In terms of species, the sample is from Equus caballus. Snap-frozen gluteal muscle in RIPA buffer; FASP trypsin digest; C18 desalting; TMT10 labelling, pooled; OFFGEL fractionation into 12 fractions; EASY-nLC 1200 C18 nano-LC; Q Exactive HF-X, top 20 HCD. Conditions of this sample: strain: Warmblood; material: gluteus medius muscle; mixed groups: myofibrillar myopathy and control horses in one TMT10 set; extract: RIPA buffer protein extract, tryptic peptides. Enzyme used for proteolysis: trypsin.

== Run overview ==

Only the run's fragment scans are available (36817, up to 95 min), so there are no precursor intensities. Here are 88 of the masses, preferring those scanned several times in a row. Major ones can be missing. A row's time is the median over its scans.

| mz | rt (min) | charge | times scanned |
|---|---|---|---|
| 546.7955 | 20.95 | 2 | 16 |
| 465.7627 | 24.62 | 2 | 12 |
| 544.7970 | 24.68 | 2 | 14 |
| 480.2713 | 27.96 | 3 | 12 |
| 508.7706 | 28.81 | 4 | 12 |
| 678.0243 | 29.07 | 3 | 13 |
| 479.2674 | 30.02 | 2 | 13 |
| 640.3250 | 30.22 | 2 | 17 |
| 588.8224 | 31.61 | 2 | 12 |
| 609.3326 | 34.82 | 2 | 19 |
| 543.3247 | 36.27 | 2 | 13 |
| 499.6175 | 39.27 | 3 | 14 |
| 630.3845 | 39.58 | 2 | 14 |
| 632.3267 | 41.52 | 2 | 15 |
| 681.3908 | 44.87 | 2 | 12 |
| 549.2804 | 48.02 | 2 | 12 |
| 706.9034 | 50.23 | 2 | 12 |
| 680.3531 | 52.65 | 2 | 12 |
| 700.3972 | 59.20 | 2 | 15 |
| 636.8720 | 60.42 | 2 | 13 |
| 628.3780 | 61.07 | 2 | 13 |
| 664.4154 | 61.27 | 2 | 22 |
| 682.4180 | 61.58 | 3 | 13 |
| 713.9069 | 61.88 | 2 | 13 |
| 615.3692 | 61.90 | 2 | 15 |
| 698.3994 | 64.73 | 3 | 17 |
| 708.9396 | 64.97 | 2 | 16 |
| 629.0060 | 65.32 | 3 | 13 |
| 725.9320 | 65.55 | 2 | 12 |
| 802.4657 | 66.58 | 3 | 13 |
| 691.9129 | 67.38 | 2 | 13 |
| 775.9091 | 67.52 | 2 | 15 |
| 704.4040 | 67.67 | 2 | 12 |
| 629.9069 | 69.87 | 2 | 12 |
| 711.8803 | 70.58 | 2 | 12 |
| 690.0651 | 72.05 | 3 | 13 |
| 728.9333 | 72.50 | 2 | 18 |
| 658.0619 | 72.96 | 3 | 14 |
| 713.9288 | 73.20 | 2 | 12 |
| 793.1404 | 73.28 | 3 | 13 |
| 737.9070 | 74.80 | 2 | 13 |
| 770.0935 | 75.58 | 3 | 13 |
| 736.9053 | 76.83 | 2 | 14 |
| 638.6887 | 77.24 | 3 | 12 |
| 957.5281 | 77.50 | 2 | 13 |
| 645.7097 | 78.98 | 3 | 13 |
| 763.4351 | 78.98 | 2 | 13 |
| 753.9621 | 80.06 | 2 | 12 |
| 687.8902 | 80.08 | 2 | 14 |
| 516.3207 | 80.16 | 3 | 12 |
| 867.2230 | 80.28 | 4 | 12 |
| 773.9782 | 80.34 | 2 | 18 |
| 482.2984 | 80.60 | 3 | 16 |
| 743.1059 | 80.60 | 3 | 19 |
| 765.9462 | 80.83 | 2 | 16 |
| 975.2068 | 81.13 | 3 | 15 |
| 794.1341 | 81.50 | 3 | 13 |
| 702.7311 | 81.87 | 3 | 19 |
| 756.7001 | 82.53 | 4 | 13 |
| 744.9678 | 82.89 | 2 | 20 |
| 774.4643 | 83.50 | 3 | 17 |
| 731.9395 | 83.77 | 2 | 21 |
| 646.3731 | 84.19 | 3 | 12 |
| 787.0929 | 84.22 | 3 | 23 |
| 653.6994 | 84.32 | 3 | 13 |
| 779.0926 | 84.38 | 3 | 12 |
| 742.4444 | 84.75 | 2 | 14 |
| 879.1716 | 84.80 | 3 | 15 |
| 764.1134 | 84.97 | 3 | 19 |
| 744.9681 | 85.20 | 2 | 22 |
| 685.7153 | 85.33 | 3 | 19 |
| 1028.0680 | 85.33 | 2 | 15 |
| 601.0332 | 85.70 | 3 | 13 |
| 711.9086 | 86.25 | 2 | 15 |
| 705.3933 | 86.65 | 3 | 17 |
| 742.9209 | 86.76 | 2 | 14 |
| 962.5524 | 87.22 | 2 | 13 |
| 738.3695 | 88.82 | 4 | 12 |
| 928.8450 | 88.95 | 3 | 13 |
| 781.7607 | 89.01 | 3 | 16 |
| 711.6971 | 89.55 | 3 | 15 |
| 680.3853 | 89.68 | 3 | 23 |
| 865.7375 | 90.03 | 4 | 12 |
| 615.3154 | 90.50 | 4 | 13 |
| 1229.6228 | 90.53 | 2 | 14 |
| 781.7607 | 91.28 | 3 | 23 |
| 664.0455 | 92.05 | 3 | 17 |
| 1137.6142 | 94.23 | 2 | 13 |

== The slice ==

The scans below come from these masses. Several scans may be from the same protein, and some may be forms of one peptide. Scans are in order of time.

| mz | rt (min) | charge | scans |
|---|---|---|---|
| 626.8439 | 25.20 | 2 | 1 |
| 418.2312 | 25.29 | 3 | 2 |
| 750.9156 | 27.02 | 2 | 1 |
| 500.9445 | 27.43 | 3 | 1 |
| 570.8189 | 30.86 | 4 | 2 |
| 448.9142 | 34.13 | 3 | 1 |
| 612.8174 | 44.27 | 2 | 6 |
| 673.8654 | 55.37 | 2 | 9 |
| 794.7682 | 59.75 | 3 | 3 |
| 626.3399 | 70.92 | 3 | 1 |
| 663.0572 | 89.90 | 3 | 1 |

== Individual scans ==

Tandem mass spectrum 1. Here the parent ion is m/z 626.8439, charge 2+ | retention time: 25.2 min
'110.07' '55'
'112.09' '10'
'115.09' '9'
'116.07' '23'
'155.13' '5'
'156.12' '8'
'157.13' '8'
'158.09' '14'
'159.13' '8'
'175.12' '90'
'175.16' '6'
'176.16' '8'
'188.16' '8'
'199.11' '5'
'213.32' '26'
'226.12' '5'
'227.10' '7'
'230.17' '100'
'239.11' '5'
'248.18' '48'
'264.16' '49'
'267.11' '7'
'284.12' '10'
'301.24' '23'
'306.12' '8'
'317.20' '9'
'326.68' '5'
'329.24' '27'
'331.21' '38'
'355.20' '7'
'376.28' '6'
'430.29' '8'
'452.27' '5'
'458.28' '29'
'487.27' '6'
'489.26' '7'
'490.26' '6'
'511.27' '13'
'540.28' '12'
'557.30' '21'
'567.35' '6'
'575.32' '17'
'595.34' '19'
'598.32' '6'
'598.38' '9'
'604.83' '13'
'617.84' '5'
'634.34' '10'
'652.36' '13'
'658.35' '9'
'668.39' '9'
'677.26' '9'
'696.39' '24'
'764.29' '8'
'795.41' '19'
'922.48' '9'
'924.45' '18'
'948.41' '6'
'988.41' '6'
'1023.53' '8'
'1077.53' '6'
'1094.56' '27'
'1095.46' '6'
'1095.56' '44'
Matches: {"(+229.16)-VEHTPEGVR": "almost certain, 99%"}
Identified fragments: 175.12 is y_1 | 331.21 is y_3 | 557.30 is y_5 | 658.35 is y_6 | 795.41 is y_7 | 924.45 is y_8 | 329.24 is b_1 | 458.28 is b_2 | 595.34 is b_3 | 696.39 is b_4 | 922.48 is b_6 | 490.26 is b_7²⁺ | 158.09 is y_1-NH3 | 540.28 is y_5-NH3 | 301.24 is a_1 | 430.29 is a_2 | 567.35 is a_3 | 668.39 is a_4 | 617.84 is parent-H2O²⁺ | 199.11 is internal TP | 227.10 is internal PE | 239.11 is internal HT | 267.11 is internal EH | 284.12 is internal PEG | 110.07 is imm. H | 112.09 is imm. R-NH3 | 230.17 is tag ion

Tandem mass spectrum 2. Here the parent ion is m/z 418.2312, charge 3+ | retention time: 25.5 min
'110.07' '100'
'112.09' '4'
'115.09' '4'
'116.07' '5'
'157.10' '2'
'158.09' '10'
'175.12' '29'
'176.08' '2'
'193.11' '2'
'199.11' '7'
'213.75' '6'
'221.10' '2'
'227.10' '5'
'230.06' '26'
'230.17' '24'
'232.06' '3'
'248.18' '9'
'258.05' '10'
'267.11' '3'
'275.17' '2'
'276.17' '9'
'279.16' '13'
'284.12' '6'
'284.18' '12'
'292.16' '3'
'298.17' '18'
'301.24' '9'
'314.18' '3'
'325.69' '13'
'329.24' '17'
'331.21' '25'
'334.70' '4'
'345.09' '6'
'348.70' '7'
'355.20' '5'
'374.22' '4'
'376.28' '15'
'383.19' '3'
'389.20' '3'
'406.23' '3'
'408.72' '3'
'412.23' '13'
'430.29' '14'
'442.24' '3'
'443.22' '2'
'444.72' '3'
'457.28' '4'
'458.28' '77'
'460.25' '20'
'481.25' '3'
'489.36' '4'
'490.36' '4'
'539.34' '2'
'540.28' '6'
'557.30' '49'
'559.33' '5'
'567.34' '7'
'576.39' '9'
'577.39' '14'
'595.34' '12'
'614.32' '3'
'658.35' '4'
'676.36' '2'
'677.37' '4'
Same neutral mass as scan 1, in a different charge state and at about the same time. The peaks in common include that scan's b_1, b_2, b_3, y_1, y_3, y_5 and y_6.
Matches: {"(+229.16)-VEHTPEGVR": "almost certain, 99%"}
Identified fragments: 175.12 is y_1 | 331.21 is y_3 | 460.25 is y_4 | 557.30 is y_5 | 279.16 is y_5²⁺ | 658.35 is y_6 | 329.24 is b_1 | 458.28 is b_2 | 595.34 is b_3 | 298.17 is b_3²⁺ | 348.70 is b_4²⁺ | 158.09 is y_1-NH3 | 314.18 is y_3-NH3 | 442.24 is y_4-H2O | 443.22 is y_4-NH3 | 540.28 is y_5-NH3 | 389.20 is y_7-H2O²⁺ | 481.25 is b_7-H2O²⁺ | 301.24 is a_1 | 430.29 is a_2 | 567.34 is a_3 | 412.23 is parent-H2O³⁺ | 157.10 is internal GV | 199.11 is internal TP | 227.10 is internal PE | 267.11 is internal EH | 284.12 is internal PEG | 383.19 is internal PEGV | 110.07 is imm. H | 112.09 is imm. R-NH3 | 230.17 is tag ion

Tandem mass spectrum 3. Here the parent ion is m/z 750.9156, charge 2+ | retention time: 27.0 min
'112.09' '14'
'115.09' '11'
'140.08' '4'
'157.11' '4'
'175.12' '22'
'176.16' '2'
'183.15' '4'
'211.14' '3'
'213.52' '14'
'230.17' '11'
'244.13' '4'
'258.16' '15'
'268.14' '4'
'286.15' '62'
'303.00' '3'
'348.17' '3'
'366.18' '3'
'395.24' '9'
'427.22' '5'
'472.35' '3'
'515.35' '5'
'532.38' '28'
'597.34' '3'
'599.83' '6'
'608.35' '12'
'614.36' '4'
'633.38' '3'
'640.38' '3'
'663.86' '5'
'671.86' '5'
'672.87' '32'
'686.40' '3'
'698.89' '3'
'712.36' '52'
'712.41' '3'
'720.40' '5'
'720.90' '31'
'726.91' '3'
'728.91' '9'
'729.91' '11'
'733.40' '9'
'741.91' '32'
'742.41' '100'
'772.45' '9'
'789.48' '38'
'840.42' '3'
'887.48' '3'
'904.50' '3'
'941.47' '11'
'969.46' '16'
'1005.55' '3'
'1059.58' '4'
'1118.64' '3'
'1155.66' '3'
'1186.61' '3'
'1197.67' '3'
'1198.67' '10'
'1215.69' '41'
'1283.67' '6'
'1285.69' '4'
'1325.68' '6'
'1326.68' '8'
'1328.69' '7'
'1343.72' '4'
Matches: {"(+42.01)-SRPLTDQEK(+229.16)R": "almost certain, 99%"}
Identified fragments: 175.12 is y_1 | 532.38 is y_2 | 789.48 is y_4 | 904.50 is y_5 | 1005.55 is y_6 | 1118.64 is y_7 | 1215.69 is y_8 | 608.35 is y_8²⁺ | 686.40 is y_9²⁺ | 286.15 is b_2 | 597.34 is b_5 | 712.36 is b_6 | 840.42 is b_7 | 969.46 is b_8 | 663.86 is b_9²⁺ | 157.11 is y_1-H2O | 515.35 is y_2-NH3 | 772.45 is y_4-NH3 | 887.48 is y_5-NH3 | 1197.67 is y_8-H2O | 1198.67 is y_8-NH3 | 599.83 is y_8-NH3²⁺ | 268.14 is b_2-H2O | 366.18 is b_3-NH3 | 258.16 is a_2 | 941.47 is a_8 | 741.91 is parent-H2O²⁺ | 742.41 is parent-NH3²⁺ | 183.15 is internal PL-CO | 211.14 is internal PL | 427.22 is internal PLTD | 112.09 is imm. R-NH3 | 230.17 is tag ion

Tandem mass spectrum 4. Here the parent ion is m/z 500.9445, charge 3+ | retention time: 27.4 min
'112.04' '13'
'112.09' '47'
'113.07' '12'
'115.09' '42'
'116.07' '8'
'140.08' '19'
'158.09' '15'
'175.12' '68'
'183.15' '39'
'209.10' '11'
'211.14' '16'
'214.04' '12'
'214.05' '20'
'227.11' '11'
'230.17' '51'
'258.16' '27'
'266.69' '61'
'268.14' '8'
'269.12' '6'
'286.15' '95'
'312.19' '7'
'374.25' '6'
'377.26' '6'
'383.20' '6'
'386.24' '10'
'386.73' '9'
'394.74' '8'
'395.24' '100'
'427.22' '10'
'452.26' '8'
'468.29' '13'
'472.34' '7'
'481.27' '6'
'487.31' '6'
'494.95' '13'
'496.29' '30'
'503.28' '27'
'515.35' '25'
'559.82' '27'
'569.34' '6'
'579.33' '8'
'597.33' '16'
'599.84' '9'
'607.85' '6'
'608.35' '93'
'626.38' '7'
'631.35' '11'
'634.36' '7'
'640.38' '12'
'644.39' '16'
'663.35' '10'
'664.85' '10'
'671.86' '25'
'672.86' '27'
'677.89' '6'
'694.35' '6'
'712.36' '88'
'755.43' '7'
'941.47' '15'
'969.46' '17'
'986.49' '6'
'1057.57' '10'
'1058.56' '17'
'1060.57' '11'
Same neutral mass as scan 3, in a different charge state and at about the same time. The peaks in common include that scan's b_2, b_5, b_6, b_8, y_1 and y_8²⁺.
Matches: {"(+42.01)-SRPLTDQEK(+229.16)R": "almost certain, 99%"}
Identified fragments: 175.12 is y_1 | 266.69 is y_2²⁺ | 395.24 is y_4²⁺ | 503.28 is y_6²⁺ | 559.82 is y_7²⁺ | 608.35 is y_8²⁺ | 286.15 is b_2 | 383.20 is b_3 | 496.29 is b_4 | 597.33 is b_5 | 712.36 is b_6 | 969.46 is b_8 | 158.09 is y_1-NH3 | 515.35 is y_2-NH3 | 644.39 is y_3-NH3 | 386.24 is y_4-H2O²⁺ | 386.73 is y_4-NH3²⁺ | 599.84 is y_8-NH3²⁺ | 677.89 is y_9-NH3²⁺ | 268.14 is b_2-H2O | 269.12 is b_2-NH3 | 579.33 is b_5-H2O | 694.35 is b_6-H2O | 258.16 is a_2 | 468.29 is a_4 | 569.34 is a_5 | 941.47 is a_8 | 494.95 is parent-H2O³⁺ | 183.15 is internal PL-CO | 211.14 is internal PL | 312.19 is internal PLT | 427.22 is internal PLTD | 487.31 is internal EK(+229.16) | 112.09 is imm. R-NH3 | 230.17 is tag ion

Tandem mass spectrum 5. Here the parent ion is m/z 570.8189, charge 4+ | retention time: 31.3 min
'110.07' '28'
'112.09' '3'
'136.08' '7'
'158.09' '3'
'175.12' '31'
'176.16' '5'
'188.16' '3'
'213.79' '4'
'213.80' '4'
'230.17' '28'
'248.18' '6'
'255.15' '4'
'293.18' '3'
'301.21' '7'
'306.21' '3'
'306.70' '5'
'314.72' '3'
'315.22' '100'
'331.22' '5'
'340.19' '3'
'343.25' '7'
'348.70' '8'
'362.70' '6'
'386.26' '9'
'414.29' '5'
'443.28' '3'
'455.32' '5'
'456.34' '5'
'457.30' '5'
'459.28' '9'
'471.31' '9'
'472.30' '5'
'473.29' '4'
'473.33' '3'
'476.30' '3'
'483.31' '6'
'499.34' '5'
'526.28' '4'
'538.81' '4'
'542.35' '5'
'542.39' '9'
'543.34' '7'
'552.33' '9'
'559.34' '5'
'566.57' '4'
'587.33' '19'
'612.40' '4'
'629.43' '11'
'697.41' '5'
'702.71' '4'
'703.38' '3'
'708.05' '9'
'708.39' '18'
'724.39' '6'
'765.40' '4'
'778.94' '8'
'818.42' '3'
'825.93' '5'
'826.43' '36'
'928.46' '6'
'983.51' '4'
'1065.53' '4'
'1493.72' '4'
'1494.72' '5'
Matches: {"(+229.16)-TQQHYYEK(+229.16)DPK(+229.16)R": "almost certain, 99%"}
Identified fragments: 175.12 is y_1 | 629.43 is y_3 | 315.22 is y_3²⁺ | 697.41 is y_7²⁺ | 778.94 is y_8²⁺ | 331.22 is b_1 | 459.28 is b_2 | 587.33 is b_3 | 724.39 is b_4 | 362.70 is b_4²⁺ | 826.43 is b_9²⁺ | 158.09 is y_1-NH3 | 612.40 is y_3-NH3 | 306.70 is y_3-NH3²⁺ | 559.34 is a_3 | 566.57 is parent-NH3⁴⁺ | 455.32 is internal PK(+229.16) | 473.29 is internal K(+229.16)D | 765.40 is internal YEK(+229.16)D | 110.07 is imm. H | 112.09 is imm. R-NH3 | 136.08 is imm. Y | 230.17 is tag ion

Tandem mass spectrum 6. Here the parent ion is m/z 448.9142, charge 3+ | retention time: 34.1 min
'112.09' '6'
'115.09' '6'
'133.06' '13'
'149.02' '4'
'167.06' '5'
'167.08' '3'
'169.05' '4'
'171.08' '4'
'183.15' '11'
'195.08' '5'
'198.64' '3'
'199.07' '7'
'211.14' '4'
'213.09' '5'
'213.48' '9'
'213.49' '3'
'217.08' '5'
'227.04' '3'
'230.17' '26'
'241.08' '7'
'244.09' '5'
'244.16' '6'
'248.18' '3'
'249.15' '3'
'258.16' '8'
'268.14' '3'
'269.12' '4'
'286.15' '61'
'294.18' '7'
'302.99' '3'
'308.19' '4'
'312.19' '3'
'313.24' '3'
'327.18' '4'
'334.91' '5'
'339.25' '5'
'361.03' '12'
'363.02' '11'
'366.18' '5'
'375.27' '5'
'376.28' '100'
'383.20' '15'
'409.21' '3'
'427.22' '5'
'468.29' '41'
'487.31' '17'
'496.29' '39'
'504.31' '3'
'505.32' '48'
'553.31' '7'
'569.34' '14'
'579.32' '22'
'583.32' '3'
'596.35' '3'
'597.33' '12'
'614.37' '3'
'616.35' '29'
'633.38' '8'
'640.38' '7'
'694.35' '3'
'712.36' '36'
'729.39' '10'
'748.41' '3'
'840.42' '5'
Relative to scan 4, the neutral mass is about 156.09 Da lighter. Recurring here: that scan's b_2, b_3, b_4, b_5 and b_6.
Matches: {"(+42.01)-SRPLTDQEK(+229.16)": "almost certain, 99%"}
Identified fragments: 376.28 is y_1 | 505.32 is y_2 | 633.38 is y_3 | 748.41 is y_4 | 286.15 is b_2 | 383.20 is b_3 | 496.29 is b_4 | 597.33 is b_5 | 712.36 is b_6 | 840.42 is b_7 | 487.31 is y_2-H2O | 244.16 is y_2-H2O²⁺ | 616.35 is y_3-NH3 | 308.19 is y_3-H2O²⁺ | 268.14 is b_2-H2O | 269.12 is b_2-NH3 | 366.18 is b_3-NH3 | 579.32 is b_5-H2O | 694.35 is b_6-H2O | 258.16 is a_2 | 468.29 is a_4 | 569.34 is a_5 | 183.15 is internal PL-CO | 199.07 is internal TD-H2O | 211.14 is internal PL | 217.08 is internal TD | 244.09 is internal DQ | 294.18 is internal PLT-H2O | 312.19 is internal PLT | 427.22 is internal PLTD | 112.09 is imm. R-NH3 | 230.17 is tag ion

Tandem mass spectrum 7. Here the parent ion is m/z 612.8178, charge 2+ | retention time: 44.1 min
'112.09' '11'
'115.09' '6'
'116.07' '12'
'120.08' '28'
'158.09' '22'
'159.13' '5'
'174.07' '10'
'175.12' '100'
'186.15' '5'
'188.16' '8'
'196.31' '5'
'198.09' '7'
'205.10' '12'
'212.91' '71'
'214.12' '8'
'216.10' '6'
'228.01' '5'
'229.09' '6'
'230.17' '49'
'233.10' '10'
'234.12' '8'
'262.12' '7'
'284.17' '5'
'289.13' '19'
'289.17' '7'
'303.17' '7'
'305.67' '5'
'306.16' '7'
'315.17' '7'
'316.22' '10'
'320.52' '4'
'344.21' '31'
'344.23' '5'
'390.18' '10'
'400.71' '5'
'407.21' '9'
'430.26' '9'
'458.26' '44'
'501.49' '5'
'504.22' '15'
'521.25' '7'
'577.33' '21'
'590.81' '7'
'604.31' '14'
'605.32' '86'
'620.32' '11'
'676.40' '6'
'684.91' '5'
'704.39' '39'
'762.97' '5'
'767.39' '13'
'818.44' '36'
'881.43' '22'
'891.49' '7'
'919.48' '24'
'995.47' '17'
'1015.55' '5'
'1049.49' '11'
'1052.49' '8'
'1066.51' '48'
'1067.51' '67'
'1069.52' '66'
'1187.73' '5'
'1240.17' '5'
Matches: {"(+229.16)-NNFVNTMR": "almost certain, 99%"}
Identified fragments: 175.12 is y_1 | 306.16 is y_2 | 407.21 is y_3 | 521.25 is y_4 | 620.32 is y_5 | 767.39 is y_6 | 881.43 is y_7 | 344.21 is b_1 | 458.26 is b_2 | 605.32 is b_3 | 704.39 is b_4 | 818.44 is b_5 | 919.48 is b_6 | 158.09 is y_1-NH3 | 289.13 is y_2-NH3 | 390.18 is y_3-NH3 | 504.22 is y_4-NH3 | 316.22 is a_1 | 430.26 is a_2 | 577.33 is a_3 | 676.40 is a_4 | 891.49 is a_6 | 604.31 is parent-NH3²⁺ | 198.09 is internal NT-H2O | 205.10 is internal TM-CO | 214.12 is internal VN | 216.10 is internal NT | 233.10 is internal TM | 234.12 is internal NF-CO | 262.12 is internal NF | 315.17 is internal VNT | 112.09 is imm. R-NH3 | 120.08 is imm. F | 230.17 is tag ion

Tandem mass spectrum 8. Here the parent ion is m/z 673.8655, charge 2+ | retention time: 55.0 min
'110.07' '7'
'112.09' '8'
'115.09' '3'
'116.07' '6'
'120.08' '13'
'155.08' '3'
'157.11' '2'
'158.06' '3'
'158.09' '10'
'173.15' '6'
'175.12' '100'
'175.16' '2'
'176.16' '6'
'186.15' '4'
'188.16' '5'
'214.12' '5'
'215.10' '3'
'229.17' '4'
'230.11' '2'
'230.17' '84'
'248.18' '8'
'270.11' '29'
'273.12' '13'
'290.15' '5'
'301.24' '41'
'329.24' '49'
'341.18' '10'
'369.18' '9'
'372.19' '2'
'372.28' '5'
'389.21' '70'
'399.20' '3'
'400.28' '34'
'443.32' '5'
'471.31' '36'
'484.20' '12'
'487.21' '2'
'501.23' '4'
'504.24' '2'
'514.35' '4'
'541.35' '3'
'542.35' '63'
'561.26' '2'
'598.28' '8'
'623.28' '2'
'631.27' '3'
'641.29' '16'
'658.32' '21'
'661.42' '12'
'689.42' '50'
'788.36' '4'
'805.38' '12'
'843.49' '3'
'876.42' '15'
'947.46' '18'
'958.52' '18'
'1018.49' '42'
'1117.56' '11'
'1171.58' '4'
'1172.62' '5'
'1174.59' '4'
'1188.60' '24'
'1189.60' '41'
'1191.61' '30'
Matches: {"(+229.16)-VAAAFPGDVDR": "almost certain, 99%"}
Identified fragments: 175.12 is y_1 | 290.15 is y_2 | 389.21 is y_3 | 504.24 is y_4 | 561.26 is y_5 | 658.32 is y_6 | 805.38 is y_7 | 876.42 is y_8 | 947.46 is y_9 | 1018.49 is y_10 | 329.24 is b_1 | 400.28 is b_2 | 471.31 is b_3 | 542.35 is b_4 | 689.42 is b_5 | 843.49 is b_7 | 958.52 is b_8 | 1172.62 is b_10 | 157.11 is y_1-H2O | 158.09 is y_1-NH3 | 273.12 is y_2-NH3 | 372.19 is y_3-NH3 | 487.21 is y_4-NH3 | 641.29 is y_6-NH3 | 788.36 is y_7-NH3 | 301.24 is a_1 | 372.28 is a_2 | 443.32 is a_3 | 514.35 is a_4 | 661.42 is a_5 | 155.08 is internal PG | 214.12 is internal AAA | 215.10 is internal DV | 270.11 is internal PGD | 369.18 is internal PGDV | 484.20 is internal PGDVD | 112.09 is imm. R-NH3 | 120.08 is imm. F | 230.17 is tag ion

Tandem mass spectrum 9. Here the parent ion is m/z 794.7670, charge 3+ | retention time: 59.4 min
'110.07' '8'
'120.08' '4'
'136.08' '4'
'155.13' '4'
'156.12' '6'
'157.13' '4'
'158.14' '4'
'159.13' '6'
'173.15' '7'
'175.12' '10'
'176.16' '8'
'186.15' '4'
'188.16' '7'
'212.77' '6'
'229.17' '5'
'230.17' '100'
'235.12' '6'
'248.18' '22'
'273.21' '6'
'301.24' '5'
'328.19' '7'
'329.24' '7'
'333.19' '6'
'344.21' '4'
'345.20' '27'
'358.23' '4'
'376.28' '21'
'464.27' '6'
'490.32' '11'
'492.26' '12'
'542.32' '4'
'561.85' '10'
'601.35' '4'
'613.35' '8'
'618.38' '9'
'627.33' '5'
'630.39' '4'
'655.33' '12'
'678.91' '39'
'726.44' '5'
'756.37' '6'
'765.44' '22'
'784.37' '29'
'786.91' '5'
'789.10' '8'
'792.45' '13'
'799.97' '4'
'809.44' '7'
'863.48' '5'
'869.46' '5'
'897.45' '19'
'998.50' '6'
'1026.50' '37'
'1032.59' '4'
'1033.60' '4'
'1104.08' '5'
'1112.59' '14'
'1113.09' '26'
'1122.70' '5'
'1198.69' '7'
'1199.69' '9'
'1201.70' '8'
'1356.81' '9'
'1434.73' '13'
Matches: {"(+229.16)-DFYELEPHK(+229.16)FQNK(+229.16)": "almost certain, 99%"}
Identified fragments: 376.28 is y_1 | 490.32 is y_2 | 618.38 is y_3 | 765.44 is y_4 | 1122.70 is y_5 | 561.85 is y_5²⁺ | 630.39 is y_6²⁺ | 1356.81 is y_7 | 678.91 is y_7²⁺ | 799.97 is y_9²⁺ | 345.20 is b_1 | 492.26 is b_2 | 655.33 is b_3 | 784.37 is b_4 | 897.45 is b_5 | 1026.50 is b_6 | 809.44 is b_9²⁺ | 601.35 is y_3-NH3 | 464.27 is a_2 | 627.33 is a_3 | 756.37 is a_4 | 869.46 is a_5 | 998.50 is a_6 | 789.10 is parent-NH3³⁺ | 235.12 is internal PH | 110.07 is imm. H | 120.08 is imm. F | 136.08 is imm. Y | 230.17 is tag ion

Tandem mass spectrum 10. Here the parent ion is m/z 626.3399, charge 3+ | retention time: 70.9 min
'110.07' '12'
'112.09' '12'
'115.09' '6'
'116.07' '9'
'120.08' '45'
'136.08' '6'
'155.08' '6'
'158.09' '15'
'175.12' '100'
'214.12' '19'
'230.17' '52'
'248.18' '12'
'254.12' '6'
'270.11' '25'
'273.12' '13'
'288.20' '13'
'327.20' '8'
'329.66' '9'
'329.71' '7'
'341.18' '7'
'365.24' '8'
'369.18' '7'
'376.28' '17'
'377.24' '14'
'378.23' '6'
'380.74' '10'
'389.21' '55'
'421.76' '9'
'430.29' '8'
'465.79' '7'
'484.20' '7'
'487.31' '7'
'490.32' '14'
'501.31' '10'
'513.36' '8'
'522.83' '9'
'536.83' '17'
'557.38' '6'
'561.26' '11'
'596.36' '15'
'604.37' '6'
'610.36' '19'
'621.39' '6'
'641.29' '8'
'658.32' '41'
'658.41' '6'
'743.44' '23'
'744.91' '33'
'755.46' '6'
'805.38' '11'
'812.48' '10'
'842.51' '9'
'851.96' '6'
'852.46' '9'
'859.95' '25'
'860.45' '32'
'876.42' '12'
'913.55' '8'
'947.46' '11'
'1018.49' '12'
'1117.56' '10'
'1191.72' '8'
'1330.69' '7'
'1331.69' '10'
Relative to scan 8, the neutral mass is about 530.28 Da heavier. Recurring here: scan 8's y_1, y_3, y_5, y_6, y_7, y_8, y_9 and y_10.
Matches: {"(+229.16)-FLNRVAAAFPGDVDR": "almost certain, 99%"}
Identified fragments: 175.12 is y_1 | 389.21 is y_3 | 561.26 is y_5 | 658.32 is y_6 | 329.66 is y_6²⁺ | 805.38 is y_7 | 876.42 is y_8 | 947.46 is y_9 | 1018.49 is y_10 | 1117.56 is y_11 | 377.24 is b_1 | 490.32 is b_2 | 604.37 is b_3 | 380.74 is b_4²⁺ | 465.79 is b_6²⁺ | 501.31 is b_7²⁺ | 536.83 is b_8²⁺ | 610.36 is b_9²⁺ | 744.91 is b_12²⁺ | 851.96 is b_14²⁺ | 158.09 is y_1-NH3 | 273.12 is y_2-NH3 | 641.29 is y_6-NH3 | 743.44 is b_4-NH3 | 842.51 is b_5-NH3 | 421.76 is b_5-NH3²⁺ | 913.55 is b_6-NH3 | 155.08 is internal PG | 214.12 is internal AAA | 270.11 is internal PGD | 369.18 is internal PGDV | 484.20 is internal PGDVD | 112.09 is imm. R-NH3 | 120.08 is imm. F | 230.17 is tag ion | 852.46 is b_14²⁺ isotope

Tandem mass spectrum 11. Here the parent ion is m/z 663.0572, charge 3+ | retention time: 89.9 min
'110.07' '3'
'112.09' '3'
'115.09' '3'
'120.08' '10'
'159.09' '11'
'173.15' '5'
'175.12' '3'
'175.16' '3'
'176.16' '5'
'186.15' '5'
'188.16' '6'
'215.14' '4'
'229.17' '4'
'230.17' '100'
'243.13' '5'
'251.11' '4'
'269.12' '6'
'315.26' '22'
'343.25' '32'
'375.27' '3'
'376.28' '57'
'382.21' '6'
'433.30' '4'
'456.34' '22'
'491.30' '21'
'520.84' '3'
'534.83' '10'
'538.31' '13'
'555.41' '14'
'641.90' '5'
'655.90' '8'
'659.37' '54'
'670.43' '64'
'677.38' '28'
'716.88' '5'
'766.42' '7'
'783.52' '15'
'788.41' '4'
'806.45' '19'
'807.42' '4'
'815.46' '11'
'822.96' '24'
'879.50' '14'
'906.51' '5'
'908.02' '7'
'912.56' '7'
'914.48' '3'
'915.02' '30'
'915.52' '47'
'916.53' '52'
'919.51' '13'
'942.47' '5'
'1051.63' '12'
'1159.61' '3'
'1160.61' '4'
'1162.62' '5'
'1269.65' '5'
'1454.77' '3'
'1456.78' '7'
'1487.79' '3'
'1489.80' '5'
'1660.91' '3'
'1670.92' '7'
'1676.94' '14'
Matches: {"(+229.16)-ILVDLERLEWDK(+229.16)": "almost certain, 99%"}
Identified fragments: 376.28 is y_1 | 491.30 is y_2 | 677.38 is y_3 | 919.51 is y_5 | 538.31 is y_6²⁺ | 659.37 is y_8²⁺ | 716.88 is y_9²⁺ | 766.42 is y_10²⁺ | 822.96 is y_11²⁺ | 343.25 is b_1 | 456.34 is b_2 | 555.41 is b_3 | 670.43 is b_4 | 783.52 is b_5 | 912.56 is b_6 | 534.83 is b_7²⁺ | 655.90 is b_9²⁺ | 788.41 is y_4-H2O | 1051.63 is b_7-NH3 | 315.26 is a_1 | 215.14 is internal LE-CO | 243.13 is internal LE | 112.09 is imm. R-NH3 | 159.09 is imm. W | 230.17 is tag ion

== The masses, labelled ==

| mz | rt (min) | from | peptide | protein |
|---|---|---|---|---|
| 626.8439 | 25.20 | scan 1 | (+229.16)-VEHTPEGVR | a variant or close relative of PYGM |
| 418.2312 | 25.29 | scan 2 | (+229.16)-VEHTPEGVR | a variant or close relative of PYGM |
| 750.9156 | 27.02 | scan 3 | (+42.01)-SRPLTDQEK(+229.16)R | PYGM |
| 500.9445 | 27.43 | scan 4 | (+42.01)-SRPLTDQEK(+229.16)R | PYGM |
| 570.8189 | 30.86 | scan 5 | (+229.16)-TQQHYYEK(+229.16)DPK(+229.16)R | PYGM |
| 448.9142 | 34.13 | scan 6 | (+42.01)-SRPLTDQEK(+229.16) | PYGM |
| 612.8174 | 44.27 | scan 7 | (+229.16)-NNFVNTMR | PYGM |
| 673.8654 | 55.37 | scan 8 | (+229.16)-VAAAFPGDVDR | PYGM |
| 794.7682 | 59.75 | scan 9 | (+229.16)-DFYELEPHK(+229.16)FQNK(+229.16) | PYGM |
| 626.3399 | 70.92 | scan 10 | (+229.16)-FLNRVAAAFPGDVDR | PYGM |
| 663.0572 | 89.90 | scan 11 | (+229.16)-ILVDLERLEWDK(+229.16) | PYGM |

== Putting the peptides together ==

- Scans 1, 2, 3, 4, 5, 6, 7, 8, 9, 10 and 11: 9 peptides of Alpha-1,4 glucan phosphorylase (PYGM, B9A9U9) or of its close relatives.